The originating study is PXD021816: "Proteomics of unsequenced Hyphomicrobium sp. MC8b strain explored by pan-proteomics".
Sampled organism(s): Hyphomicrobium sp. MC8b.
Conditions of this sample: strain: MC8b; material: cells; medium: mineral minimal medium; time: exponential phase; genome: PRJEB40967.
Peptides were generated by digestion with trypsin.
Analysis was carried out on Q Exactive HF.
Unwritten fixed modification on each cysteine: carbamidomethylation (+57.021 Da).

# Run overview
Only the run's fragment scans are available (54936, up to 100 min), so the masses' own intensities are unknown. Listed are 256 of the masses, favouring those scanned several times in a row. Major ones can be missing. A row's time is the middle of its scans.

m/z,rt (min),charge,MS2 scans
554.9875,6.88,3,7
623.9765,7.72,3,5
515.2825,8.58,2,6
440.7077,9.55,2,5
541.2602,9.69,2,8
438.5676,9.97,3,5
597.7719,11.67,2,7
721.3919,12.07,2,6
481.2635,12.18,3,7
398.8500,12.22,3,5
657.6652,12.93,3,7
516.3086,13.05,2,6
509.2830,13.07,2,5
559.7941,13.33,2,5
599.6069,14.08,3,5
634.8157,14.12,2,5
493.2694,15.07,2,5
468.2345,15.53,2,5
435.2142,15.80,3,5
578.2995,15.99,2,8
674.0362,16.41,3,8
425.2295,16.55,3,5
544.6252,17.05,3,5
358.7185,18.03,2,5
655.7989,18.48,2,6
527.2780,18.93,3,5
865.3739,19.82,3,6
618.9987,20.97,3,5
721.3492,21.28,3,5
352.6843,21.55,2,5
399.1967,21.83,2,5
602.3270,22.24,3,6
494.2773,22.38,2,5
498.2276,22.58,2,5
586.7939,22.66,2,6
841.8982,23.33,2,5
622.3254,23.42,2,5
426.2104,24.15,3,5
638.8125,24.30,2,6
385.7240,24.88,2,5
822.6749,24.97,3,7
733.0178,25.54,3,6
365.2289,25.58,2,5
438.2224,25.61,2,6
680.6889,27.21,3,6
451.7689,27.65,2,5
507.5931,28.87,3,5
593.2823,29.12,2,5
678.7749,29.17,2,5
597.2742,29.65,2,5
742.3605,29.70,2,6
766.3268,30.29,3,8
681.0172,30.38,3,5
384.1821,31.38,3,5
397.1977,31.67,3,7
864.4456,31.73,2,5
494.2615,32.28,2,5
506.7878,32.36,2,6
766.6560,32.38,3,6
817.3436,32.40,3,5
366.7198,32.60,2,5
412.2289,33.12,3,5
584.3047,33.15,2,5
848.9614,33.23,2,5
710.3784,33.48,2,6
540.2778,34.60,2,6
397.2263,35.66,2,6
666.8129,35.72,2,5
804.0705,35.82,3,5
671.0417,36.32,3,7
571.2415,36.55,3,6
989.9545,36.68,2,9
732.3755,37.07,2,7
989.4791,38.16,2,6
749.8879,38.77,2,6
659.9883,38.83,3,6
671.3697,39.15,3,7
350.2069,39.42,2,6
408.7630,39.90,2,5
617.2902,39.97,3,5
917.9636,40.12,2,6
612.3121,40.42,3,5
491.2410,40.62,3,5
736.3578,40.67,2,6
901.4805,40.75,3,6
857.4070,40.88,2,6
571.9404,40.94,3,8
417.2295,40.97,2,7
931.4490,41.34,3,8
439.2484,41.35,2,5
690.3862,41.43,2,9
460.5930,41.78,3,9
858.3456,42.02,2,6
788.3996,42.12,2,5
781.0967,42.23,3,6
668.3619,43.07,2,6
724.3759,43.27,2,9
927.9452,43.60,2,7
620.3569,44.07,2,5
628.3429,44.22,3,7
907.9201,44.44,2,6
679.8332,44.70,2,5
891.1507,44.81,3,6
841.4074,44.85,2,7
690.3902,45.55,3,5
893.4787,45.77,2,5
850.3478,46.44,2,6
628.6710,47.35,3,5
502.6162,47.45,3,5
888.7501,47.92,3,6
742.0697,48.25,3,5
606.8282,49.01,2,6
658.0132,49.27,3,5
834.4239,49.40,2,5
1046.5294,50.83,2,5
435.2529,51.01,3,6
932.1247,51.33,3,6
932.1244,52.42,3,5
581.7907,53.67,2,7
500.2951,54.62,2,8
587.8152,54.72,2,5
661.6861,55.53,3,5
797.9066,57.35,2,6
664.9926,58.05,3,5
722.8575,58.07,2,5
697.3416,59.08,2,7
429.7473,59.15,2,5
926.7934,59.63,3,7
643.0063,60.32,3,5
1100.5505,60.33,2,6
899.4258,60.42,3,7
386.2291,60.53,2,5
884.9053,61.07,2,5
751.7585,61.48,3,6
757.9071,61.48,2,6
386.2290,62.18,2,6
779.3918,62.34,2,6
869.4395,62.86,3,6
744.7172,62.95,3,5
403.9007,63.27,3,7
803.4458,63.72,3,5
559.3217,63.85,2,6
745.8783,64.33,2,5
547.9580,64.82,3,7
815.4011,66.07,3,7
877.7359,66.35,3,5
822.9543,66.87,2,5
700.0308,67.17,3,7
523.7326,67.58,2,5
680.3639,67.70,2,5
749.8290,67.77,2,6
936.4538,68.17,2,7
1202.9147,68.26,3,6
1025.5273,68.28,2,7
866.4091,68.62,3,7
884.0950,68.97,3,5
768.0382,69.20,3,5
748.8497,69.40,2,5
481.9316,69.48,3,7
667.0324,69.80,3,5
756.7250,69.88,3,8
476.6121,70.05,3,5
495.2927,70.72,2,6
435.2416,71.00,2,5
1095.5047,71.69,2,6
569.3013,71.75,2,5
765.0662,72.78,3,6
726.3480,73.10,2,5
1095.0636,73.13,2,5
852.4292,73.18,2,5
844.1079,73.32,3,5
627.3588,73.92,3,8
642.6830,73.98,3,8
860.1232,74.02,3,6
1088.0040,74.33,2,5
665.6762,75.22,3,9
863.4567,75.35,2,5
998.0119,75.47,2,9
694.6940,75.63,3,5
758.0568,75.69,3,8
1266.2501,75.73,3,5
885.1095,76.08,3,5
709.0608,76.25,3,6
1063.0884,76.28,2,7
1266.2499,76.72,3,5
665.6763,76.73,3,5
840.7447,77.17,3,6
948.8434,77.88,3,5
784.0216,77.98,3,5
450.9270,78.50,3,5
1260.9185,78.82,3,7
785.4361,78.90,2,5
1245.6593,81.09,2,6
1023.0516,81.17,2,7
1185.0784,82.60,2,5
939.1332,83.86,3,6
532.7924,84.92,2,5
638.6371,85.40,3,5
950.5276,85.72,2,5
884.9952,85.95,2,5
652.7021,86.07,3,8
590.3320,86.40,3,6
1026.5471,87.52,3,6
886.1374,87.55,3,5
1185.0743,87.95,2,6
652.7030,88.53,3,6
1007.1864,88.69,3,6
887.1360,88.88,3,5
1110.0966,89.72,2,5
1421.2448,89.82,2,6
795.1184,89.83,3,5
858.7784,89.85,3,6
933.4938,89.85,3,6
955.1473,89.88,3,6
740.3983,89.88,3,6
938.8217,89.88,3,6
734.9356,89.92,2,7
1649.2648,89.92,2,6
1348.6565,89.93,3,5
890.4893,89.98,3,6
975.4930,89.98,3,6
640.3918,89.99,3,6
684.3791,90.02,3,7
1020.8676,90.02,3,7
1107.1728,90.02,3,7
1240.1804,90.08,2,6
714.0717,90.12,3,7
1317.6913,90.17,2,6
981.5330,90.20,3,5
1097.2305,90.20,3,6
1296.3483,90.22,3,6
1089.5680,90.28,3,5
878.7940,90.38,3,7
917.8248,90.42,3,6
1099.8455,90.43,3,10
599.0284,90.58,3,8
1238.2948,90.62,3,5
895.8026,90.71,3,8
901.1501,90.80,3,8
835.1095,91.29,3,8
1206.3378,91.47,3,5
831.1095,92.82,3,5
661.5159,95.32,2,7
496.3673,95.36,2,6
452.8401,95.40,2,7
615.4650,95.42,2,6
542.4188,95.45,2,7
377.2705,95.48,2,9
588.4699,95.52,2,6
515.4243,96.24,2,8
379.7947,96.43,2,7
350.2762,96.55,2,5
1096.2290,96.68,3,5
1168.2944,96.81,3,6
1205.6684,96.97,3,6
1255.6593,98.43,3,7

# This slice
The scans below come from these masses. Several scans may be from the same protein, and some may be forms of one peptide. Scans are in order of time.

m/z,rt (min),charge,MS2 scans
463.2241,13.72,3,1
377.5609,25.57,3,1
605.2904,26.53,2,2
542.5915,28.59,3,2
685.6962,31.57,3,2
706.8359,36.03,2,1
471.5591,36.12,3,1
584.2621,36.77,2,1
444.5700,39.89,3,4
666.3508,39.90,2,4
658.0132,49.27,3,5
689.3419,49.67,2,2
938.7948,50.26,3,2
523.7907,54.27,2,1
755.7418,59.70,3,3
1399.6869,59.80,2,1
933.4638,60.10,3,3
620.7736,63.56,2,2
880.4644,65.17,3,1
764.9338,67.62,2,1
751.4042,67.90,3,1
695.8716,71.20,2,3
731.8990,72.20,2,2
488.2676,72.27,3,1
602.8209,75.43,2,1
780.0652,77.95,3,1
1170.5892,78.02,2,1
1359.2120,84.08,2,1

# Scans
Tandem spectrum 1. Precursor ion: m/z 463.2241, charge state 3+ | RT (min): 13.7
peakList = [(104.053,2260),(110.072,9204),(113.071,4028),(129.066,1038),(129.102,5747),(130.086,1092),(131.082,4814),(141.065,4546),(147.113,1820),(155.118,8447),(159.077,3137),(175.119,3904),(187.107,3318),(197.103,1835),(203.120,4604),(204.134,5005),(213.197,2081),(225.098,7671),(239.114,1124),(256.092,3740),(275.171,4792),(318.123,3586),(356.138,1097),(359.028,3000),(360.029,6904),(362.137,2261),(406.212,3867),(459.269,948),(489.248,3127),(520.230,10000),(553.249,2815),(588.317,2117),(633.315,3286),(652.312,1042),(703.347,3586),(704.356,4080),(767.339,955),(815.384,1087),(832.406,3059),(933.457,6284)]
Peaks accounted for: 175.119: y1 +R | 520.230: y4 +GQC | 633.315: y5 +L | 704.356: y6 +A | 832.406: y7 +Q | 933.457: y8 +T | 318.123: y2-NH3 | 815.384: y7-NH3 | 203.120: a2 | 356.138: internal MSH | 104.053: immonium M | 110.072: immonium H
Putative peptide: VMSHTQALGQCR (prob. 0.99)
Source protein: prephenate dehydratase (SAMN04488557_0470, A0A1I7MVI7, Hyphomicrobium facile)

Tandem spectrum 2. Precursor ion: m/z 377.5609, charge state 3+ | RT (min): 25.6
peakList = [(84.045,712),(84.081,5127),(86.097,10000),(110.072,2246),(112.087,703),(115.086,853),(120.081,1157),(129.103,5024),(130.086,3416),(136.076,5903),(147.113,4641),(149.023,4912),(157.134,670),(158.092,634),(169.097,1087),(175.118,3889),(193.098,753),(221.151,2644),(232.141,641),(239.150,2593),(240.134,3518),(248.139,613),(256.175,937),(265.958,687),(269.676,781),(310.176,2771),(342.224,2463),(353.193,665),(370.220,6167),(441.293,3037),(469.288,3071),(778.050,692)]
Peaks accounted for: 147.113: y1 +K | 310.176: y2 +Y | 256.175: b2 +VR | 370.220: b3 +N | 469.288: b4 +V | 129.103: y1-H2O | 130.086: y1-NH3 | 239.150: b2-NH3 | 353.193: b3-NH3 | 342.224: a3 | 441.293: a4 | 169.097: internal PA | 240.134: internal PAA | 84.081: immonium K-NH3 | 86.097: immonium L/I | 112.087: immonium R-NH3 | 136.076: immonium Y
Putative peptide: VRNVPAALYK (prob. 0.99)
Source protein: prephenate dehydratase (SAMN04488557_0470, A0A1I7MVI7, Hyphomicrobium facile)

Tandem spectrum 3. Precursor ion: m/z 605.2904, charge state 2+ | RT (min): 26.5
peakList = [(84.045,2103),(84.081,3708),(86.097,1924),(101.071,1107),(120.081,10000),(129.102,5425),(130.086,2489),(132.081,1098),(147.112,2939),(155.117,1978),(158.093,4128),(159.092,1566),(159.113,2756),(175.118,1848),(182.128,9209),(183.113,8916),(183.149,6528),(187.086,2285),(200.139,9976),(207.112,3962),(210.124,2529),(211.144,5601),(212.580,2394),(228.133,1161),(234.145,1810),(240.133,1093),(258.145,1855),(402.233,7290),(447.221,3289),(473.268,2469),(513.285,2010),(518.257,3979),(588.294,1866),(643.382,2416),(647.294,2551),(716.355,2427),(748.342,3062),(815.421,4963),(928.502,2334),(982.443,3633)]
Peaks accounted for: 147.112: y1 +K | 447.221: y4 +GNE | 518.257: y5 +A | 647.294: y6 +E | 748.342: y7 +T | 982.443: y9 +SF | 228.133: b2 +QV | 129.102: y1-H2O | 130.086: y1-NH3 | 258.145: y2-H2O | 210.124: b2-H2O | 101.071: a1 | 200.139: a2 | 84.045: immonium E-H2O | 84.081: immonium K-NH3 | 120.081: immonium F
Putative peptide: QVSFTEAGNEK (prob. 0.99)
Source protein: a variant or close relative of Protein translocase subunit SecA (secA, A0A1I7NS47, Hyphomicrobium facile)

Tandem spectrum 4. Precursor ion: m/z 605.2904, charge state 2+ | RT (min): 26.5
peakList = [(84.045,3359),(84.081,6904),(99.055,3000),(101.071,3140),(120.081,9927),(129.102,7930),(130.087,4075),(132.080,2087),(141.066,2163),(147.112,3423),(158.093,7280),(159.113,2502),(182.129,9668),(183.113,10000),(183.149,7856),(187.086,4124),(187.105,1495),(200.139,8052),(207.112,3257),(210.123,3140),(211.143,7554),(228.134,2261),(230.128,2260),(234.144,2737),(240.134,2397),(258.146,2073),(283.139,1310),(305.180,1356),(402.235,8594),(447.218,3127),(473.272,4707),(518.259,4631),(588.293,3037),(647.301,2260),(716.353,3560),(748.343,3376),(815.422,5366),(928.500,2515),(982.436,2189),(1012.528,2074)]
Same precursor as scan 3 and at about the same time. Shared peaks include scan 3's b2, y1, y4, y5, y6, y7 and y9.
Peaks accounted for: 147.112: y1 +K | 447.218: y4 +GNE | 518.259: y5 +A | 647.301: y6 +E | 748.343: y7 +T | 982.436: y9 +SF | 228.134: b2 +QV | 129.102: y1-H2O | 130.087: y1-NH3 | 258.146: y2-H2O | 210.123: b2-H2O | 101.071: a1 | 200.139: a2 | 84.045: immonium E-H2O | 84.081: immonium K-NH3 | 120.081: immonium F
Putative peptide: QVSFTEAGNEK (prob. 0.99)
Source protein: a variant or close relative of Protein translocase subunit SecA (secA, A0A1I7NS47, Hyphomicrobium facile)

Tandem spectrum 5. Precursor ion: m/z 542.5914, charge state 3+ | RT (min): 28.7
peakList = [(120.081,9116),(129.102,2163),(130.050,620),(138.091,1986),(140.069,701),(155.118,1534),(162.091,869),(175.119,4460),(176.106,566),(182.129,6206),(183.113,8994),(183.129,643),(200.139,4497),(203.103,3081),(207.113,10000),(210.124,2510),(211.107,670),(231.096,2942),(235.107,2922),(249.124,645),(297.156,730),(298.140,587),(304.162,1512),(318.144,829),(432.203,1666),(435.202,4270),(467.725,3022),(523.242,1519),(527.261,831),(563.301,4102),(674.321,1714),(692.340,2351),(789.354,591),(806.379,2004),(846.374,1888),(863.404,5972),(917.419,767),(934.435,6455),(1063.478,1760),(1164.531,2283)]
Peaks accounted for: 175.119: y1 +R | 304.162: y2 +E | 435.202: y3 +M | 563.301: y4 +K | 692.340: y5 +E | 806.379: y6 +N | 863.404: y7 +G | 432.203: y7^2 | 467.725: y8^2 +A | 1164.531: y10 +SE[Methyl] | 934.435: b9 | 1063.478: b10 +E | 789.354: y6-NH3 | 846.374: y7-NH3 | 917.419: y8-NH3 | 210.124: b2-H2O | 211.107: b2-NH3 | 297.156: b3-H2O | 298.140: b3-NH3 | 674.321: b6-H2O | 200.139: a2 | 203.103: internal SE[Methyl]-CO | 207.113: internal SF-CO | 231.096: internal SE[Methyl] | 235.107: internal SF | 120.081: immonium F
Putative peptide: QVSFSE[Methyl]AGNEKMER (prob. 0.80)
Source protein: Protein translocase subunit SecA (secA, A0A1I7NS47, Hyphomicrobium facile), if the peptide is right

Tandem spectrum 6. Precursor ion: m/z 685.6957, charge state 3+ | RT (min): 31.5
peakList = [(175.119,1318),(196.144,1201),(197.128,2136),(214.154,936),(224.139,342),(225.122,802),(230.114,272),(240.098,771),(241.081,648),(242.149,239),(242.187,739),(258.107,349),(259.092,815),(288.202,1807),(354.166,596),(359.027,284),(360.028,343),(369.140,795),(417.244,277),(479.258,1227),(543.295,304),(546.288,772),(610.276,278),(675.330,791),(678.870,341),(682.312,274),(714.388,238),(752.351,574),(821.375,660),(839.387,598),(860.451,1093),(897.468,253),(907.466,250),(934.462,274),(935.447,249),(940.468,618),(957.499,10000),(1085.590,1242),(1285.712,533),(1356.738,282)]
Peaks accounted for: nothing assigned
Putative peptide: none found

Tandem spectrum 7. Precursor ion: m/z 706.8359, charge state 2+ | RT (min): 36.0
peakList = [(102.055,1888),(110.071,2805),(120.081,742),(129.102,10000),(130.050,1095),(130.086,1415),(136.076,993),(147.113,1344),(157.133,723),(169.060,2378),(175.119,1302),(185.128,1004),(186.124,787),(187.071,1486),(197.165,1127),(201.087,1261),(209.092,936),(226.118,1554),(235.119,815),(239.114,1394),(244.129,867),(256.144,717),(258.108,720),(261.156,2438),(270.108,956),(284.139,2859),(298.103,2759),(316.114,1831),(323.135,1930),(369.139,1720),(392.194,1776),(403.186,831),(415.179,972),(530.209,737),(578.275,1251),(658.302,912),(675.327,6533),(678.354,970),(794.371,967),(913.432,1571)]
Peaks accounted for: 147.113: y1 +K | 261.156: y2 +N | 392.194: y3 +M | 578.275: y4 +W | 675.327: y5 +P | 913.432: y7 +TH | 187.071: b2 +EG | 316.114: b3 +E | 129.102: y1-H2O | 130.086: y1-NH3 | 244.129: y2-NH3 | 658.302: y5-NH3 | 169.060: b2-H2O | 298.103: b3-H2O | 369.139: b4-H2O | 102.055: a1 | 157.133: internal AI-CO | 185.128: internal AI | 201.087: internal EA | 235.119: internal HP | 239.114: internal TH | 256.144: internal PW-CO | 258.108: internal GEA | 284.139: internal PW | 415.179: internal PWM | 110.071: immonium H
Putative peptide: EGEAITHPWMNK (prob. 0.99)
Source protein: a variant or close relative of Protein translocase subunit SecA (secA, A0A1I7NS47, Hyphomicrobium facile)

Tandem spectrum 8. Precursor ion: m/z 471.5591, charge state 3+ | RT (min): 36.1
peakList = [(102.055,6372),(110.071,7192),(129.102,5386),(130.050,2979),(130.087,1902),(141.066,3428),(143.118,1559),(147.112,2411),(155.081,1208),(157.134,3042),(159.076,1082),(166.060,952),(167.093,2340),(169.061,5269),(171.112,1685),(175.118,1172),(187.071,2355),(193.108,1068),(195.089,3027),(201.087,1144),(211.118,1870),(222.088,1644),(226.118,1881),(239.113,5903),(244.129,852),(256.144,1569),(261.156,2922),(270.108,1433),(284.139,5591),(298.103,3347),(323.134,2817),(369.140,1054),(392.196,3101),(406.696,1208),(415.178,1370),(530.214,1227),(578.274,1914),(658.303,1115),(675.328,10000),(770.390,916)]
The same neutral mass as scan 7, in a different charge state and at about the same time. Recurring here: scan 7's b2, y1, y2, y3, y4 and y5.
Peaks accounted for: 147.112: y1 +K | 261.156: y2 +N | 392.196: y3 +M | 578.274: y4 +W | 675.328: y5 +P | 406.696: y6^2 +H | 187.071: b2 +EG | 129.102: y1-H2O | 130.087: y1-NH3 | 244.129: y2-NH3 | 658.303: y5-NH3 | 169.061: b2-H2O | 298.103: b3-H2O | 369.140: b4-H2O | 102.055: a1 | 159.076: a2 | 201.087: internal EA | 211.118: internal TH-CO | 239.113: internal TH | 256.144: internal PW-CO | 284.139: internal PW | 415.178: internal PWM | 110.071: immonium H
Putative peptide: EGEAITHPWMNK (prob. 0.99)
Source protein: a variant or close relative of Protein translocase subunit SecA (secA, A0A1I7NS47, Hyphomicrobium facile)

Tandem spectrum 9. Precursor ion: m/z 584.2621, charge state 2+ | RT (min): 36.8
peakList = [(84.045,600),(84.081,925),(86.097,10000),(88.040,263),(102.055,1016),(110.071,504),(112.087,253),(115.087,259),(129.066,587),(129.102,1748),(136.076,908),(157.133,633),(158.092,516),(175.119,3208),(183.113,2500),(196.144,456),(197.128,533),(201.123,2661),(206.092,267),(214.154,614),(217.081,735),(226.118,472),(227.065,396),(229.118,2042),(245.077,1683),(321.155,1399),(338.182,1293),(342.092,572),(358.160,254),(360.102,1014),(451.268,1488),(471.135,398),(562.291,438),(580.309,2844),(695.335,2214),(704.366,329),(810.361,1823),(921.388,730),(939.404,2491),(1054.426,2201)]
Peaks accounted for: 175.119: y1 +R | 338.182: y2 +Y | 451.268: y3 +I | 580.309: y4 +E | 695.335: y5 +D | 810.361: y6 +D | 939.404: y7 +E | 1054.426: y8 +D | 229.118: b2 +ID | 358.160: b3 +E | 158.092: y1-NH3 | 321.155: y2-NH3 | 921.388: y7-H2O | 201.123: a2 | 217.081: internal DE-CO | 227.065: internal DE-H2O | 245.077: internal DE | 342.092: internal DED-H2O | 360.102: internal DED | 84.045: immonium E-H2O | 86.097: immonium L/I | 88.040: immonium D | 102.055: immonium E | 112.087: immonium R-NH3 | 136.076: immonium Y
Putative peptide: IDEDDEIYR (prob. 0.99)
Source protein: a variant or close relative of Protein translocase subunit SecA (secA, A0A1I7NS47, Hyphomicrobium facile)

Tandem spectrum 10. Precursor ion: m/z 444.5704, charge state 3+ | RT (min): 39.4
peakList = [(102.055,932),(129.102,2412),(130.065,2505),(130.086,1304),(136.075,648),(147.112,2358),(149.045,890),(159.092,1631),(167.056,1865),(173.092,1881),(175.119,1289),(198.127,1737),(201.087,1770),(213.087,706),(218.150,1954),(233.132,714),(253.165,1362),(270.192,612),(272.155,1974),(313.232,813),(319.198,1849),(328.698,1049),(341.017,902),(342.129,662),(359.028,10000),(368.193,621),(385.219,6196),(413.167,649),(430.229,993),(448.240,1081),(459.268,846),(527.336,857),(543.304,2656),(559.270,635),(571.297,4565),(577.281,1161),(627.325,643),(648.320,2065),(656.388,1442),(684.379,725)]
Peaks accounted for: 147.112: y1 +K | 218.150: y2 +A | 319.198: y3 +T | 448.240: y4 +E | 577.281: y5 +E | 648.320: y6 +A | 270.192: b2 +LR | 385.219: b3 +D | 571.297: b4 +W | 684.379: b5 +I | 129.102: y1-H2O | 130.086: y1-NH3 | 430.229: y4-H2O | 559.270: y5-H2O | 253.165: b2-NH3 | 368.193: b3-NH3 | 543.304: a4 | 656.388: a5 | 173.092: internal TA | 201.087: internal AE | 102.055: immonium E | 159.092: immonium W
Putative peptide: LRDWIAEETAK (prob. 0.99)
Source protein: Protein translocase subunit SecA (secA, A0A1I7NS47, Hyphomicrobium facile)

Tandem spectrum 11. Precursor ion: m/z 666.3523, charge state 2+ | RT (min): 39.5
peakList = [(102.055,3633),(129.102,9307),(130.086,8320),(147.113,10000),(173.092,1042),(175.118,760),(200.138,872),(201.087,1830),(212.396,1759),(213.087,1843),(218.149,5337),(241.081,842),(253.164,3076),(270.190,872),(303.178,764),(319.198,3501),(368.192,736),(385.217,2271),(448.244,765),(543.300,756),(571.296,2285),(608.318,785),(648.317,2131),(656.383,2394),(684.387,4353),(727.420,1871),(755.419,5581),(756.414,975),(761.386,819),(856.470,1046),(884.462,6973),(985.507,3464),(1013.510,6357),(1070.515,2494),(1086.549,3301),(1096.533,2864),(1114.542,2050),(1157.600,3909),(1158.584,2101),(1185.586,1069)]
The same neutral mass as scan 10, in a different charge state and at about the same time. Recurring here: that scan's b3, b4, b5, y1, y2, y3, y4 and y6.
Peaks accounted for: 147.113: y1 +K | 218.149: y2 +A | 319.198: y3 +T | 448.244: y4 +E | 648.317: y6 +AE | 270.190: b2 +LR | 385.217: b3 +D | 571.296: b4 +W | 684.387: b5 +I | 755.419: b6 +A | 884.462: b7 +E | 1013.510: b8 +E | 1114.542: b9 +T | 1185.586: b10 +A | 129.102: y1-H2O | 130.086: y1-NH3 | 200.138: y2-H2O | 253.164: b2-NH3 | 368.192: b3-NH3 | 1096.533: b9-H2O | 543.300: a4 | 656.383: a5 | 727.420: a6 | 856.470: a7 | 985.507: a8 | 1086.549: a9 | 1157.600: a10 | 173.092: internal TA | 201.087: internal AE | 102.055: immonium E
Putative peptide: LRDWIAEETAK (prob. 0.99)
Source protein: Protein translocase subunit SecA (secA, A0A1I7NS47, Hyphomicrobium facile)

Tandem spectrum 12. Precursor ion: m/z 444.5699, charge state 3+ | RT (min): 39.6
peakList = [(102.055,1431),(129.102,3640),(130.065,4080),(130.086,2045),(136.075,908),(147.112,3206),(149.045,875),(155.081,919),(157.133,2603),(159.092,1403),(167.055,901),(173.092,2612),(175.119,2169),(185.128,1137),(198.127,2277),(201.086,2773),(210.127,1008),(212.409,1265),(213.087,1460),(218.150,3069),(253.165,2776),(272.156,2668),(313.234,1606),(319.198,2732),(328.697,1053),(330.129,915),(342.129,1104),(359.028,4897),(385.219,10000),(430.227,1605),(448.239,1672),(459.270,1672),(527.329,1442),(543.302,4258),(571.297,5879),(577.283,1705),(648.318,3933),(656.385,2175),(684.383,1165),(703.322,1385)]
Same precursor as scan 10 and at about the same time. Recurring here: scan 10's b4, b5, y1, y2, y3, y4, y5 and y6.
Peaks accounted for: 147.112: y1 +K | 218.150: y2 +A | 319.198: y3 +T | 448.239: y4 +E | 577.283: y5 +E | 648.318: y6 +A | 385.219: b3 +LRD | 571.297: b4 +W | 684.383: b5 +I | 129.102: y1-H2O | 130.086: y1-NH3 | 430.227: y4-H2O | 253.165: b2-NH3 | 543.302: a4 | 656.385: a5 | 155.081: internal TA-H2O | 157.133: internal IA-CO | 173.092: internal TA | 185.128: internal IA | 201.086: internal AE | 330.129: internal AEE | 102.055: immonium E | 159.092: immonium W
Putative peptide: LRDWIAEETAK (prob. 0.99)
Source protein: Protein translocase subunit SecA (secA, A0A1I7NS47, Hyphomicrobium facile)

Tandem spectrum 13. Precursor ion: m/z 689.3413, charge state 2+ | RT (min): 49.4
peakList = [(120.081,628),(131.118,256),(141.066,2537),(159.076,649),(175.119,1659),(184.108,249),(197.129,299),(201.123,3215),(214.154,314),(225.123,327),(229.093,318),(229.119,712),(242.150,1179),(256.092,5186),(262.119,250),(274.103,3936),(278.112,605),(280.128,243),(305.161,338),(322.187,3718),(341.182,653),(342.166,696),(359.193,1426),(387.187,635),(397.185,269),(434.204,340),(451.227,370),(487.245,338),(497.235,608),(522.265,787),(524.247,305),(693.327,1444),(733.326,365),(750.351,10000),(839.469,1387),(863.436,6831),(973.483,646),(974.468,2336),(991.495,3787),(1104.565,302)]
Peaks accounted for: 175.119: y1 +R | 322.187: y2 +F | 451.227: y3 +E | 522.265: y4 +A | 693.327: y6 +GN | 750.351: y7 +G | 863.436: y8 +L | 991.495: y9 +Q | 159.076: b2 +GT | 274.103: b3 +D | 387.187: b4 +I | 305.161: y2-NH3 | 434.204: y3-NH3 | 733.326: y7-NH3 | 973.483: y9-H2O | 974.468: y9-NH3 | 487.245: y9-H2O^2 | 141.066: b2-H2O | 256.092: b3-H2O | 497.235: b5-H2O | 359.193: a4 | 201.123: internal DI-CO | 214.154: internal IQ-CO | 229.093: internal GGN | 229.119: internal DI | 242.150: internal IQ | 120.081: immonium F
Putative peptide: GTDIQLGGNAEFR (prob. 0.99)
Source protein: Protein translocase subunit SecA (secA, A0A1I7NS47, Hyphomicrobium facile)

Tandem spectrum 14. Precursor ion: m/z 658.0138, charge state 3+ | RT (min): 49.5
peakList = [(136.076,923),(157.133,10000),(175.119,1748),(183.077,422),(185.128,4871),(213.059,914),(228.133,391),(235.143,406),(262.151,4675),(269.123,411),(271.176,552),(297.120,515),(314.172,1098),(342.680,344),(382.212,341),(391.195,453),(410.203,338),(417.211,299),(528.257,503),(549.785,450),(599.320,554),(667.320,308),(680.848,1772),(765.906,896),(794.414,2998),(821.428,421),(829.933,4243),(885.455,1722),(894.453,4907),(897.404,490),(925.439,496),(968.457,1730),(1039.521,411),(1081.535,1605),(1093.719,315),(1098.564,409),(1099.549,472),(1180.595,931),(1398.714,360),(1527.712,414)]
Peaks accounted for: 175.119: y1 +R | 262.151: y2 +S | 391.195: y3 +E | 528.257: y4 +H | 342.680: y5^2 +R | 1098.564: y9 | 549.785: y9^2 | 599.320: y10^2 +V | 680.848: y11^2 +Y | 765.906: y13^2 +GL | 794.414: y14^2 +G | 829.933: y15^2 +A | 894.453: y16^2 +E | 185.128: b2 +AL | 314.172: b3 +E | 667.320: y5-NH3 | 968.457: y8-NH3 | 1081.535: y9-NH3 | 1180.595: y10-NH3 | 821.428: y15-NH3^2 | 885.455: y16-H2O^2 | 157.133: a2 | 228.133: internal GGL | 136.076: immonium Y
Putative peptide: ALEAGGLYVLATERHESR (prob. 0.99)
Source protein: Protein translocase subunit SecA (secA, A0A1I7NS47, Hyphomicrobium facile)

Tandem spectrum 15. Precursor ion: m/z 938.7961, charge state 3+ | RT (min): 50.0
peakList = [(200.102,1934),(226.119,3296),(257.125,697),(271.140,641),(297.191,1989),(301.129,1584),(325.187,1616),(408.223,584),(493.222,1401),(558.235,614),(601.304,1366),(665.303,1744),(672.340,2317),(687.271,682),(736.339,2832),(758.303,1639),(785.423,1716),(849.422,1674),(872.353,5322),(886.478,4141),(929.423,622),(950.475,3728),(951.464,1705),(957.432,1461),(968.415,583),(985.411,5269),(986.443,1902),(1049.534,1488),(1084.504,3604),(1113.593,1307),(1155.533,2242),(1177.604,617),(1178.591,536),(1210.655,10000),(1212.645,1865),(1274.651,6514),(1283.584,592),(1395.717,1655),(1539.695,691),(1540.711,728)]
Peaks accounted for: 665.303: y6 | 736.339: y7 +A | 849.422: y8 +I | 950.475: y9 +T | 1049.534: y10 +V | 1177.604: y12 +GA | 1274.651: y13 +P | 301.129: b2 +YH | 986.443: b8 | 1540.711: b14 | 601.304: y6-CH4SO | 672.340: y7-CH4SO | 785.423: y8-CH4SO | 886.478: y9-CH4SO | 1113.593: y12-CH4SO | 1210.655: y13-CH4SO | 226.119: internal PGA | 257.125: internal QAG | 271.140: internal AQA | 325.187: internal PGAV
Putative peptide: YHE[Methyl]QE[Methyl]ASIVAQAGQPGAVTIATNM[Oxidation]AGR (prob. 0.30)
Source protein: Protein translocase subunit SecA (secA, A0A1I7NS47, Hyphomicrobium facile), if the peptide is right

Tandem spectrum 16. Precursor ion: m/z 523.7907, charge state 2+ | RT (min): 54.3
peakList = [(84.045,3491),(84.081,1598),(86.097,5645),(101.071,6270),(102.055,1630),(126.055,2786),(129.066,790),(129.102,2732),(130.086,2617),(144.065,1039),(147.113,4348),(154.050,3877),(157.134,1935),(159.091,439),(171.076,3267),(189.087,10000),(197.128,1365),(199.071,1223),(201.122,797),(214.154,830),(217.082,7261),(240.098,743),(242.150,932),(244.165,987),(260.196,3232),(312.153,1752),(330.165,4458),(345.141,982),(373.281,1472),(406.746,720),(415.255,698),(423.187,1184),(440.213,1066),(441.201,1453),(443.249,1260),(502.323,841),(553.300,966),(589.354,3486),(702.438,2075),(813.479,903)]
Peaks accounted for: 147.113: y1 +K | 260.196: y2 +L | 373.281: y3 +L | 502.323: y4 +E | 589.354: y5 +S | 702.438: y6 +L | 217.082: b2 +SE | 345.141: b3 +Q | 129.102: y1-H2O | 130.086: y1-NH3 | 406.746: y7-H2O^2 | 199.071: b2-H2O | 440.213: b4-H2O | 441.201: b4-NH3 | 189.087: a2 | 201.122: internal LS | 214.154: internal QL-CO | 242.150: internal QL | 312.153: internal LSE-H2O | 330.165: internal LSE | 443.249: internal LSEL | 84.045: immonium E-H2O | 84.081: immonium K-NH3 | 86.097: immonium L/I | 101.071: immonium Q | 102.055: immonium E
Putative peptide: SEQLSELLK (prob. 0.99)
Source protein: Protein translocase subunit SecA (secA, A0A1I7NS47, Hyphomicrobium facile)

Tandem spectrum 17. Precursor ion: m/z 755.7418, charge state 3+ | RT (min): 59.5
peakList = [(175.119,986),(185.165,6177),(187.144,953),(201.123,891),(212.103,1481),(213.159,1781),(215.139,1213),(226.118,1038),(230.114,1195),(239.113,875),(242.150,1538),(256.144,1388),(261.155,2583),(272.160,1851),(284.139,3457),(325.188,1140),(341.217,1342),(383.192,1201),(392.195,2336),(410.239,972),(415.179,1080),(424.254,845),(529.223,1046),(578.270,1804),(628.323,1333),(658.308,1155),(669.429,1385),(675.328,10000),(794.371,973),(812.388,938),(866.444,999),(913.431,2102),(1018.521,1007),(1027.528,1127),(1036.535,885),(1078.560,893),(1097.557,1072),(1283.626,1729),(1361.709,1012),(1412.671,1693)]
Against scan 7, this peptide measures about 852.55 Da heavier. The peaks in common include that scan's y2, y3, y4, y5 and y7.
Peaks accounted for: 261.155: y2 +NK | 392.195: y3 +M | 578.270: y4 +W | 675.328: y5 +P | 812.388: y6 +H | 913.431: y7 +T | 1097.557: y9 +AI | 1283.626: y11 +GE | 1412.671: y12 +E | 213.159: b2 +VL | 341.217: b3 +Q | 658.308: y5-NH3 | 1018.521: y18-NH3^2 | 424.254: b4-H2O | 185.165: a2 | 187.144: internal TL-CO | 212.103: internal QT-H2O | 215.139: internal TL | 230.114: internal QT | 239.113: internal TH | 242.150: internal LQ | 256.144: internal PW-CO | 272.160: internal TLG | 284.139: internal PW | 415.179: internal PWM | 529.223: internal PWMN
Putative peptide: VLQTLGLKEGEAITHPWMNK (prob. 0.99)
Source protein: a variant or close relative of Protein translocase subunit SecA (secA, A0A1I7NS47, Hyphomicrobium facile)

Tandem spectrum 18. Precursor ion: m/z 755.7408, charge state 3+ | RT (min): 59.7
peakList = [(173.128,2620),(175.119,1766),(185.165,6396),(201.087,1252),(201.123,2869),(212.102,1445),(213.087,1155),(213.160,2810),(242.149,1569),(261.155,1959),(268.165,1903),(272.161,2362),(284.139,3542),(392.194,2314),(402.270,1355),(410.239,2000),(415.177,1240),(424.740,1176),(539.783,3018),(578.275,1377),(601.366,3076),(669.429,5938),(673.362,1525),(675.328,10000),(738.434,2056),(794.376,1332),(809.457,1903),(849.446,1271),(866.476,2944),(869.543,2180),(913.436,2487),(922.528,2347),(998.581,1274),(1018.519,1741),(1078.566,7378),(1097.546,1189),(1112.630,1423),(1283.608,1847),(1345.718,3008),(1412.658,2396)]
The same precursor as scan 17 and at about the same time. Recurring here: that scan's y2, y3, y4, y5, y7, y9, y11 and y12.
Peaks accounted for: 261.155: y2 +NK | 392.194: y3 +M | 578.275: y4 +W | 675.328: y5 +P | 913.436: y7 +TH | 1097.546: y9 +AI | 1283.608: y11 +GE | 1412.658: y12 +E | 213.160: b2 +VL | 1018.519: y18-NH3^2 | 185.165: a2 | 272.161: internal TLG | 415.177: internal PWM
Putative peptide: VLQTLGLKEGEAITHPWMNK (prob. 0.90)
Source protein: a variant or close relative of Protein translocase subunit SecA (secA, A0A1I7NS47, Hyphomicrobium facile)

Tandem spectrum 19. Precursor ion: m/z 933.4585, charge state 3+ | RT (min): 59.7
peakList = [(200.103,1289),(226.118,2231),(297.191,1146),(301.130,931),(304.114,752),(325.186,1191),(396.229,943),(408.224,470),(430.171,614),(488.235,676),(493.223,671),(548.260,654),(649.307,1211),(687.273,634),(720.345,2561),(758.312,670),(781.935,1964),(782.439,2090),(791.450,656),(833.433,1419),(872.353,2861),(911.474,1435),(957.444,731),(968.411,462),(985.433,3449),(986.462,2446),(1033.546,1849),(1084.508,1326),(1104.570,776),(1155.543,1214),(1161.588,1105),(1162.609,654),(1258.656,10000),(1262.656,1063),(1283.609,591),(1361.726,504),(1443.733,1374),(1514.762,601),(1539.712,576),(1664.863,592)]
Peaks accounted for: 548.260: y5 | 649.307: y6 +T | 720.345: y7 +A | 833.433: y8 +I | 1033.546: y10 +VT | 1104.570: y11 +A | 1258.656: y13 +PG | 1443.733: y15 +GQ | 1514.762: y16 +A | 301.130: b2 +YH | 430.171: b3 +E | 687.273: b5 +QE | 758.312: b6 +A | 968.411: b8-H2O | 200.103: internal AQ | 226.118: internal QP | 325.186: internal PGAV
Putative peptide: YHEQEAS[Formyl]IVAQAGQPGAVTIATNMAGR (prob. 0.85)
Source protein: Protein translocase subunit SecA (secA, A0A1I7NS47, Hyphomicrobium facile)

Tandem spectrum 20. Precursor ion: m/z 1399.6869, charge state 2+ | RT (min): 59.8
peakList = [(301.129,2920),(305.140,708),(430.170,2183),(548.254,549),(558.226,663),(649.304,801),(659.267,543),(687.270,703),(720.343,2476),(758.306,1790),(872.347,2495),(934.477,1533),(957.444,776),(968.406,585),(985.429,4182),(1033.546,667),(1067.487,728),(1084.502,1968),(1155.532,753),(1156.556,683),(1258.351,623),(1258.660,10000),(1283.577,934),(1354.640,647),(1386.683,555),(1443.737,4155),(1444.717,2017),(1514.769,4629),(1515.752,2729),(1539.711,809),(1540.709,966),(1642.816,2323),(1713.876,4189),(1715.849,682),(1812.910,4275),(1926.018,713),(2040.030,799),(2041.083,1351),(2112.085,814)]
The same neutral mass as scan 19, in a different charge state and at about the same time. Recurring here: scan 19's b6, y5, y6, y7, y10, y13, y15 and y16.
Peaks accounted for: 548.254: y5 | 649.304: y6 +T | 720.343: y7 +A | 934.477: y9 +TI | 1033.546: y10 +V | 1258.660: y13 +PGA | 1443.737: y15 +GQ | 1514.769: y16 +A | 1642.816: y17 +Q | 1713.876: y18 +A | 1812.910: y19 +V | 1926.018: y20 +I | 2112.085: y22 +AS[Formyl] | 301.129: b2 +YH | 430.170: b3 +E | 558.226: b4 +Q | 687.270: b5 +E | 758.306: b6 +A | 1540.709: b14 | 968.406: b8-H2O | 1067.487: b9-H2O
Putative peptide: YHEQEAS[Formyl]IVAQAGQPGAVTIATNMAGR (prob. 0.90)
Source protein: Protein translocase subunit SecA (secA, A0A1I7NS47, Hyphomicrobium facile)

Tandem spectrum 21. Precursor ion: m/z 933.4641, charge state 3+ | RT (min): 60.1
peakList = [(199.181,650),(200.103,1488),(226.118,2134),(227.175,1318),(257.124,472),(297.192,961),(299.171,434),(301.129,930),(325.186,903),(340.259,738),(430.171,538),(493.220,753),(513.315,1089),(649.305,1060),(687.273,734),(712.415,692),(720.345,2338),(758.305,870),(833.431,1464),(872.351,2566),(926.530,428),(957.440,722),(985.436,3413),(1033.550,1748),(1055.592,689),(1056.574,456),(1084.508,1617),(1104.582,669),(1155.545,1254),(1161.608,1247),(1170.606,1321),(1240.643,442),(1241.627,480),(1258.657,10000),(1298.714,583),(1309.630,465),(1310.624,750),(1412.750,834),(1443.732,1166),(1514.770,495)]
Peaks accounted for: nothing assigned
Putative peptide: no reliable match

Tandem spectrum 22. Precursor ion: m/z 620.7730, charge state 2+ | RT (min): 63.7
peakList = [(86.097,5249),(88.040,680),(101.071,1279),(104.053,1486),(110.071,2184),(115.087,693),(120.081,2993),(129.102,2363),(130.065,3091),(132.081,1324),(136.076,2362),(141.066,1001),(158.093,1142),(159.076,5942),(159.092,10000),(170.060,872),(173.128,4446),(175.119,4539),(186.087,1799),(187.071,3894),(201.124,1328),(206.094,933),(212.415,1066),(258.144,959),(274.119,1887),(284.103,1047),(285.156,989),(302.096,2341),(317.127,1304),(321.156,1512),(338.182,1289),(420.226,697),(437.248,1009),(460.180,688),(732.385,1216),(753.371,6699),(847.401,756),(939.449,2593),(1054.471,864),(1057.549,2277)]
Peaks accounted for: 175.119: y1 +R | 338.182: y2 +Y | 437.248: y3 +V | 753.371: y6 +MGQ | 939.449: y7 +W | 1054.471: y8 +D | 187.071: b2 +DA | 302.096: b3 +D | 158.093: y1-NH3 | 321.156: y2-NH3 | 420.226: y3-NH3 | 88.040: a1 | 159.076: a2 | 186.087: internal GQ | 285.156: internal GQV | 317.127: internal MGQ | 101.071: immonium Q | 104.053: immonium M | 136.076: immonium Y | 159.092: immonium W
Putative peptide: DADWMGQVYR (prob. 0.99)
Source protein: Protein translocase subunit SecA (secA, A0A1I7NS47, Hyphomicrobium facile)

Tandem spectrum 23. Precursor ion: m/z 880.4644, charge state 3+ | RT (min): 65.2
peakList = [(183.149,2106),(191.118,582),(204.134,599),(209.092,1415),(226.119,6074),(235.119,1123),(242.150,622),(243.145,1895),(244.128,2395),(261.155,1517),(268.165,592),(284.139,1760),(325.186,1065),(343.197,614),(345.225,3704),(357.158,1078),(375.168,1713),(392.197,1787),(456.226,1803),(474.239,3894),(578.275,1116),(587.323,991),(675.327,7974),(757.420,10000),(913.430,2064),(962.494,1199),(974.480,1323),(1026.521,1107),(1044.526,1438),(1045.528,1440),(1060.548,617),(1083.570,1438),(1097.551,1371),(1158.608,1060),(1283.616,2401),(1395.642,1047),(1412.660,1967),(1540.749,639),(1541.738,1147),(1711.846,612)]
Against scan 17, this peptide measures about 374.17 Da heavier. The peaks in common include that scan's y2, y3, y4, y5, y7, y9, y11 and y12. Moved by the same mass: scan 17's b2 to 587.323 (b5 here).
Peaks accounted for: 261.155: y2 +NK | 392.197: y3 +M | 578.275: y4 +W | 675.327: y5 +P | 913.430: y7 +TH | 1026.521: y8 +I | 1097.551: y9 +A | 1283.616: y11 +GE | 1412.660: y12 +E | 1540.749: y13 +K | 1083.570: y19^2 | 375.168: b3 +MDK | 474.239: b4 +V | 587.323: b5 +L | 243.145: y2-H2O | 244.128: y2-NH3 | 1395.642: y12-NH3 | 357.158: b3-H2O | 456.226: b4-H2O | 235.119: internal HP | 242.150: internal LQ | 284.139: internal PW | 343.197: internal DKV
Putative peptide: MDKVLQTLGLKEGEAITHPWMNK (prob. 0.99)
Source protein: a variant or close relative of Protein translocase subunit SecA (secA, A0A1I7NS47, Hyphomicrobium facile)

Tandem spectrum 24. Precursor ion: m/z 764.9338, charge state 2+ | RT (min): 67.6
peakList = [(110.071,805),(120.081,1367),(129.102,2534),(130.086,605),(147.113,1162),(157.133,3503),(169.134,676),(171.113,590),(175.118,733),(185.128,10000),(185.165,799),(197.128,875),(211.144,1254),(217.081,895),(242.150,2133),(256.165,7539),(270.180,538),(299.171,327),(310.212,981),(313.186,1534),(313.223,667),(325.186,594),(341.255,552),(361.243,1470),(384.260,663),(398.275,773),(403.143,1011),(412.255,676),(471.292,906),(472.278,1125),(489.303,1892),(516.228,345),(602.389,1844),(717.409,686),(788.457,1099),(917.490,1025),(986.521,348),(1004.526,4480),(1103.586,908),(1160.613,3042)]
Peaks accounted for: 175.118: y1 +R | 1160.613: y10 | 185.128: b2 +LA | 256.165: b3 +A | 157.133: a2 | 412.255: internal AIVQ | 110.071: immonium H
Putative peptide: LAAIVQSIAEAKHR plus a sodium ion in place of a proton (+21.982 Da), site not determined (prob. 0.20); AAVALNTSAAAARSVR (prob. 0.10)
Source protein: a variant or close relative of Protein translocase subunit SecA (secA, A0A1I7NS47, Hyphomicrobium facile), if the peptide is right

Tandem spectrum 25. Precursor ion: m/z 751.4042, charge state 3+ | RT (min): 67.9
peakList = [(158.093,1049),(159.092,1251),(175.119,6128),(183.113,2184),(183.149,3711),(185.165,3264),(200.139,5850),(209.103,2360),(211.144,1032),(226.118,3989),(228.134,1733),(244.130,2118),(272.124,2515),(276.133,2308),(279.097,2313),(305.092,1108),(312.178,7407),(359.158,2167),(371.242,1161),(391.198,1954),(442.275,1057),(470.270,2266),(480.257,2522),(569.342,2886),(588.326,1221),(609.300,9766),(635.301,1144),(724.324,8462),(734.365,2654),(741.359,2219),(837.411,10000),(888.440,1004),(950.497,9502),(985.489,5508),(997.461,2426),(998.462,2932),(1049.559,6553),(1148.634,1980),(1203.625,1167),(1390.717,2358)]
Peaks accounted for: 175.119: y1 +R | 480.257: y4 +FTG | 609.300: y5 +E | 724.324: y6 +D | 837.411: y7 +I | 950.497: y8 +I | 1049.559: y9 +V | 1148.634: y10 +V | 1390.717: y13 +GGQ | 244.130: b2 +DK | 359.158: b3 +D | 635.301: b5 +YI | 734.365: b6 +V | 1203.625: b11 | 158.093: y1-NH3 | 226.118: b2-H2O | 200.139: internal QV-CO | 228.134: internal QV | 279.097: internal DY
Putative peptide: DKDYIVKGGQVVIIDEFTGR (prob. 0.99)
Source protein: Protein translocase subunit SecA (secA, A0A1I7NS47, Hyphomicrobium facile)

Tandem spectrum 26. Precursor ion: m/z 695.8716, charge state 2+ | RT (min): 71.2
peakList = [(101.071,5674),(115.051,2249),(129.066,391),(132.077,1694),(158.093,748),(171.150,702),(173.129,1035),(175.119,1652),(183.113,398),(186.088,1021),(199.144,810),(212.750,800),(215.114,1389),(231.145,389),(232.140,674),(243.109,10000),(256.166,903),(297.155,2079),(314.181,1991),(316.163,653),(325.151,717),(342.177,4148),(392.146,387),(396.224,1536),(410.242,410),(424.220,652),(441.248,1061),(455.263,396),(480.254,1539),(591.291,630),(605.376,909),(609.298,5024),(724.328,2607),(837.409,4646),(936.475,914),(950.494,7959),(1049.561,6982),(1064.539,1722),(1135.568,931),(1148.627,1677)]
Compared with scan 25, this peptide measures about 861.46 Da lighter. Shared peaks include scan 25's y1, y4, y5, y6, y7, y8, y9 and y10.
Peaks accounted for: 175.119: y1 +R | 232.140: y2 +G | 480.254: y4 +FT | 609.298: y5 +E | 724.328: y6 +D | 837.409: y7 +I | 950.494: y8 +I | 1049.561: y9 +V | 1148.627: y10 +V | 115.051: b2 +GG | 243.109: b3 +Q | 342.177: b4 +V | 441.248: b5 +V | 158.093: y1-NH3 | 316.163: y3-NH3 | 591.291: y5-H2O | 325.151: b4-NH3 | 424.220: b5-NH3 | 215.114: a3 | 314.181: a4 | 171.150: internal VV-CO | 186.088: internal GQ | 199.144: internal VV | 392.146: internal DEF | 101.071: immonium Q
Putative peptide: GGQVVIIDEFTGR (prob. 0.99)
Source protein: Protein translocase subunit SecA (secA, A0A1I7NS47, Hyphomicrobium facile)

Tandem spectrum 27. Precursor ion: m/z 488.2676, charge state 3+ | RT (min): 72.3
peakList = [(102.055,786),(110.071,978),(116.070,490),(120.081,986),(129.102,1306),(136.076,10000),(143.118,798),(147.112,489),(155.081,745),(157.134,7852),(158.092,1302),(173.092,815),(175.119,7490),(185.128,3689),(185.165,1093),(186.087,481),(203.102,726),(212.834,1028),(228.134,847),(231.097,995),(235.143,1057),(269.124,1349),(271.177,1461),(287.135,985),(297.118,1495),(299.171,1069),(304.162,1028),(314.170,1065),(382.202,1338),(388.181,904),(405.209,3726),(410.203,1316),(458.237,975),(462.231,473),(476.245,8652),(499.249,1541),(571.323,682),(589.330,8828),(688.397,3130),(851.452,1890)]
Against scan 14, the neutral mass is about 509.24 Da lighter. The peaks in common include that scan's b2, b3 and y1. Moved by the same mass: scan 14's y9 to 589.330 (y5 here).
Peaks accounted for: 175.119: y1 +R | 304.162: y2 +E | 405.209: y3 +T | 476.245: y4 +A | 589.330: y5 +L | 688.397: y6 +V | 185.128: b2 +AL | 314.170: b3 +E | 499.249: b6 +AGG | 158.092: y1-NH3 | 287.135: y2-NH3 | 388.181: y3-NH3 | 458.237: y4-H2O | 571.323: y5-H2O | 157.134: a2 | 155.081: internal AT-H2O | 173.092: internal AT | 186.087: internal AGG | 203.102: internal TE-CO | 228.134: internal GGL | 231.097: internal TE | 299.171: internal AGGL | 102.055: immonium E | 136.076: immonium Y
Putative peptide: ALEAGGLYVLATER (prob. 0.99)
Source protein: Protein translocase subunit SecA (secA, A0A1I7NS47, Hyphomicrobium facile)

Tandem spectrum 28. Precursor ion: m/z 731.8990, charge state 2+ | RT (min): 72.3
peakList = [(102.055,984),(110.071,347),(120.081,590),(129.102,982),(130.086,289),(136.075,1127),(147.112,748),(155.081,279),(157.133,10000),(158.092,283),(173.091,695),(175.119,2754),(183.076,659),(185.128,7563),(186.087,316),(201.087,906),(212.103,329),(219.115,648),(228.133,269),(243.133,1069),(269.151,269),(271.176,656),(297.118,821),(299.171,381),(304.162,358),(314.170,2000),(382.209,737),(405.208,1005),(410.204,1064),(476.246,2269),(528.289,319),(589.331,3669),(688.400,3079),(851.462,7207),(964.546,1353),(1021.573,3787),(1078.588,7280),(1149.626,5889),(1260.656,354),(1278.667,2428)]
The same neutral mass as scan 27, at another charge and at about the same time. The peaks in common include that scan's b2, b3, y1, y2, y3, y4, y5 and y6.
Peaks accounted for: 175.119: y1 +R | 304.162: y2 +E | 405.208: y3 +T | 476.246: y4 +A | 589.331: y5 +L | 688.400: y6 +V | 851.462: y7 +Y | 964.546: y8 +L | 1021.573: y9 +G | 1078.588: y10 +G | 1149.626: y11 +A | 1278.667: y12 +E | 185.128: b2 +AL | 314.170: b3 +E | 158.092: y1-NH3 | 1260.656: y12-H2O | 157.133: a2 | 155.081: internal AT-H2O | 173.091: internal AT | 183.076: internal EA-H2O | 186.087: internal AGG | 201.087: internal EA | 228.133: internal GGL | 243.133: internal LE | 299.171: internal AGGL | 102.055: immonium E | 136.075: immonium Y
Putative peptide: ALEAGGLYVLATER (prob. 0.99)
Source protein: Protein translocase subunit SecA (secA, A0A1I7NS47, Hyphomicrobium facile)

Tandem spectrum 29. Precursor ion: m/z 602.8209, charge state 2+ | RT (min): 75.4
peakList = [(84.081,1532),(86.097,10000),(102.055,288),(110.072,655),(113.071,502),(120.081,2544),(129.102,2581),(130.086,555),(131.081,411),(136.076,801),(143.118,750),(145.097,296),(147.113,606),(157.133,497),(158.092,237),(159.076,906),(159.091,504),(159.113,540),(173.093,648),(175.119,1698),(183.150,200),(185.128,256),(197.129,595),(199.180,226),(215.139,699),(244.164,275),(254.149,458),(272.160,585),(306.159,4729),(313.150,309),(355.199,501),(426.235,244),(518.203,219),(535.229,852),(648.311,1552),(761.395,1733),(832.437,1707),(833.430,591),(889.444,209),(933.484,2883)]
Peaks accounted for: 175.119: y1 +R | 306.159: y2 +M | 535.229: y4 +ND | 648.311: y5 +L | 761.395: y6 +L | 832.437: y7 +A | 933.484: y8 +T | 159.076: b2 +TG | 272.160: b3 +I | 158.092: y1-NH3 | 518.203: y4-NH3 | 254.149: b3-H2O | 355.199: b4-H2O | 426.235: b5-H2O | 131.081: a2 | 244.164: a3 | 145.097: internal TA-CO | 157.133: internal AL-CO | 173.093: internal TA | 185.128: internal AL | 197.129: internal IT-H2O | 215.139: internal IT | 86.097: immonium L/I
Putative peptide: TGITALLNDMR (prob. 0.99)
Source protein: ABC-2 type transport system ATP-binding protein (SAMN04488557_2554, A0A1I7NL16, Hyphomicrobium facile)

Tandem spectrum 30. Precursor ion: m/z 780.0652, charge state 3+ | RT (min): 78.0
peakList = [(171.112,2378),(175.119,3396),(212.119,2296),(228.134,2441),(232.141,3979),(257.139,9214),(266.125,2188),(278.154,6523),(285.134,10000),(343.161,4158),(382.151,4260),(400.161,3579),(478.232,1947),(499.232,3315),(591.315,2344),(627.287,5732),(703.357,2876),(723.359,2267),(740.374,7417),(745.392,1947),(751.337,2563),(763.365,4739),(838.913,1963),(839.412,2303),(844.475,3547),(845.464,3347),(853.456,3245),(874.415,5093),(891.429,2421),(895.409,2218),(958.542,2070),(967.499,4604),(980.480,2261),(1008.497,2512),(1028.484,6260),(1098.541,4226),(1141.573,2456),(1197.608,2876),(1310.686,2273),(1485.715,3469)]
Peaks accounted for: 278.154: y2 +MK | 478.232: y4 +AE | 591.315: y5 +I | 763.365: y7 +GD | 891.429: y8 +Q | 1028.484: y9 +H | 1141.573: y10 +L | 1485.715: y14 | 285.134: b2 +HF | 400.161: b3 +D | 499.232: b4 +V | 627.287: b5 +Q | 740.374: b6 +L | 853.456: b7 +I | 967.499: b9 +GG | 1098.541: b10 +M | 1197.608: b11 +V | 1310.686: b12 +L | 382.151: b3-H2O | 257.139: a2 | 171.112: internal IG | 228.134: internal VQ | 266.125: internal HQ | 343.161: internal DVQ
Putative peptide: HFDVQLIGGMVLHQGDIAEMK (prob. 0.99)
Source protein: Protein translocase subunit SecA (secA, A0A1I7NS47, Hyphomicrobium facile)

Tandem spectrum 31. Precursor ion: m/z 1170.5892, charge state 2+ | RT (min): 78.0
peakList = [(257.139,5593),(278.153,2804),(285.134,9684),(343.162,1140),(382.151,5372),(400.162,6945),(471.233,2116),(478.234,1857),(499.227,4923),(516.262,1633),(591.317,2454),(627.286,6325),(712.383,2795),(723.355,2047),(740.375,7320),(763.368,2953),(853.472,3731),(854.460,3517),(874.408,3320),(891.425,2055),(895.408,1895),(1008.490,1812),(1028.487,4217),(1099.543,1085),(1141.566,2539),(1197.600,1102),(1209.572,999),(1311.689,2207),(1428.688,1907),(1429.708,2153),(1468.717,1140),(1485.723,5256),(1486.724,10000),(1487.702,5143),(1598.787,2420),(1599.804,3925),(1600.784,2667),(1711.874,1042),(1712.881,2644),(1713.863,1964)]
Peaks accounted for: 278.153: y2 +MK | 478.234: y4 +AE | 591.317: y5 +I | 763.368: y7 +GD | 891.425: y8 +Q | 1028.487: y9 +H | 1141.566: y10 +L | 1428.688: y13 +GMV | 1485.723: y14 +G | 1598.787: y15 +I | 1711.874: y16 +L | 285.134: b2 +HF | 400.162: b3 +D | 499.227: b4 +V | 627.286: b5 +Q | 740.375: b6 +L | 853.472: b7 +I | 1197.600: b11 | 874.408: y8-NH3 | 1468.717: y14-NH3 | 382.151: b3-H2O | 723.355: b6-NH3 | 257.139: a2 | 471.233: a4 | 712.383: a6 | 343.162: internal DVQ | 1486.724: y14 iso1 | 1599.804: y15 iso1 | 1712.881: y16 iso1
Putative peptide: HFDVQLIGGMVLHQGDIAEMK selected as M+2 (prob. 0.99)
Source protein: Protein translocase subunit SecA (secA, A0A1I7NS47, Hyphomicrobium facile)

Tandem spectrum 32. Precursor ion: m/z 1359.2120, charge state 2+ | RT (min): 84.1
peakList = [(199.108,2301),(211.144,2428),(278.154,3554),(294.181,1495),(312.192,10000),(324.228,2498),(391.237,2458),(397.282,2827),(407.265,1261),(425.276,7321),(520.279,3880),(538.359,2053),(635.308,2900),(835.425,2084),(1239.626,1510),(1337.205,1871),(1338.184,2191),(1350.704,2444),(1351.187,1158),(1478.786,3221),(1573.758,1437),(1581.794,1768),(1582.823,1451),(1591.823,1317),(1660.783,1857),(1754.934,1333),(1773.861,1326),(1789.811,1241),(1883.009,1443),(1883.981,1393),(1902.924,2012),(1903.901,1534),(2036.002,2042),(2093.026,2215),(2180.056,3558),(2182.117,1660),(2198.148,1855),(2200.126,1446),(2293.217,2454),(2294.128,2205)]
Peaks accounted for: 835.425: y7 | 1239.626: y10 +LYQ | 1581.794: y13 +RAD | 2036.002: y17 | 2093.026: y18 +G | 2180.056: y19 +S | 199.108: b2 +TP | 312.192: b3 +L | 425.276: b4 +I | 538.359: b5 +I | 1478.786: b14 | 1754.934: b16 +LY | 1883.009: b17 +Q | 294.181: b3-H2O | 407.265: b4-H2O | 397.282: a4 | 1350.704: precursor-NH3^2 | 211.144: internal PL | 324.228: internal PLI
Putative peptide: TPLIISGPLEDRADLYQQ[Deamidated]IDALM[Oxidation]K (prob. 0.65); TPLIISGPLEDRADLYQ[Deamidated]QIDALM[Oxidation]K (prob. 0.15)
Source protein: Protein translocase subunit SecA (secA, A0A1I7NS47, Hyphomicrobium facile)

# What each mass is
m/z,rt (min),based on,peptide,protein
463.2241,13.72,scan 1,VMSHTQALGQCR,prephenate dehydratase (A0A1I7MVI7)
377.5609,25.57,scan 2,VRNVPAALYK,prephenate dehydratase (A0A1I7MVI7)
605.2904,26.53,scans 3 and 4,QVSFTEAGNEK,a variant or close relative of secA
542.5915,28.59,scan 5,QVSFSE[Methyl]AGNEKMER (uncertain),"secA, if the peptide is right"
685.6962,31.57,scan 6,unlabelled,-
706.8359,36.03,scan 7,EGEAITHPWMNK,a variant or close relative of secA
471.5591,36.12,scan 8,EGEAITHPWMNK,a variant or close relative of secA
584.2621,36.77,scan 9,IDEDDEIYR,a variant or close relative of secA
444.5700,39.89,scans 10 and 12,LRDWIAEETAK,secA
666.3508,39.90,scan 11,LRDWIAEETAK,secA
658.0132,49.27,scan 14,ALEAGGLYVLATERHESR,secA
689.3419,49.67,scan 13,GTDIQLGGNAEFR,secA
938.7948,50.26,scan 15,YHE[Methyl]QE[Methyl]ASIVAQAGQPGAVTIATNM[Oxidation]AGR (only a guess),"secA, if the peptide is right"
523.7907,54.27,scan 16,SEQLSELLK,secA
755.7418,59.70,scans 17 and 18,VLQTLGLKEGEAITHPWMNK,a variant or close relative of secA
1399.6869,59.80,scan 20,YHEQEAS[Formyl]IVAQAGQPGAVTIATNMAGR,secA
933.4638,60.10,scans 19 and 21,YHEQEAS[Formyl]IVAQAGQPGAVTIATNMAGR,secA
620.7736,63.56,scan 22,DADWMGQVYR,secA
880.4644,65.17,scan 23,MDKVLQTLGLKEGEAITHPWMNK,a variant or close relative of secA
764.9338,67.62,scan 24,"LAAIVQSIAEAKHR and a sodium ion in place of a proton (+21.982 Da), position not fixed by the fragments (only a guess)","a variant or close relative of secA, if the peptide is right"
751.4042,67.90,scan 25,DKDYIVKGGQVVIIDEFTGR,secA
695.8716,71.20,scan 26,GGQVVIIDEFTGR,secA
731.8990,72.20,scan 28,ALEAGGLYVLATER,secA
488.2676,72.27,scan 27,ALEAGGLYVLATER,secA
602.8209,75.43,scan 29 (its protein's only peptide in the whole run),TGITALLNDMR,ABC-2 type transport system ATP-binding protein (A0A1I7NL16) (rests on one peptide)
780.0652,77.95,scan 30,HFDVQLIGGMVLHQGDIAEMK,secA
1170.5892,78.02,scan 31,HFDVQLIGGMVLHQGDIAEMK selected as M+2,secA
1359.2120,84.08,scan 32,TPLIISGPLEDRADLYQQ[Deamidated]IDALM[Oxidation]K (site uncertain),secA

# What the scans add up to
- Scans 1 and 2: 2 peptides of prephenate dehydratase (SAMN04488557_0470, A0A1I7MVI7, Hyphomicrobium facile). These scans cover residues 110-121 and 208-217 of its 303 residues.
- Scans 3, 4, 7, 8, 9, 10, 11, 12, 13, 14, 16, 17, 18, 19, 20, 22, 23, 25, 26, 27, 28, 30, 31 and 32: 16 peptides of Protein translocase subunit SecA (secA, A0A1I7NS47, Hyphomicrobium facile) or of its close relatives. Scans 5, 15 and 24 may belong here too.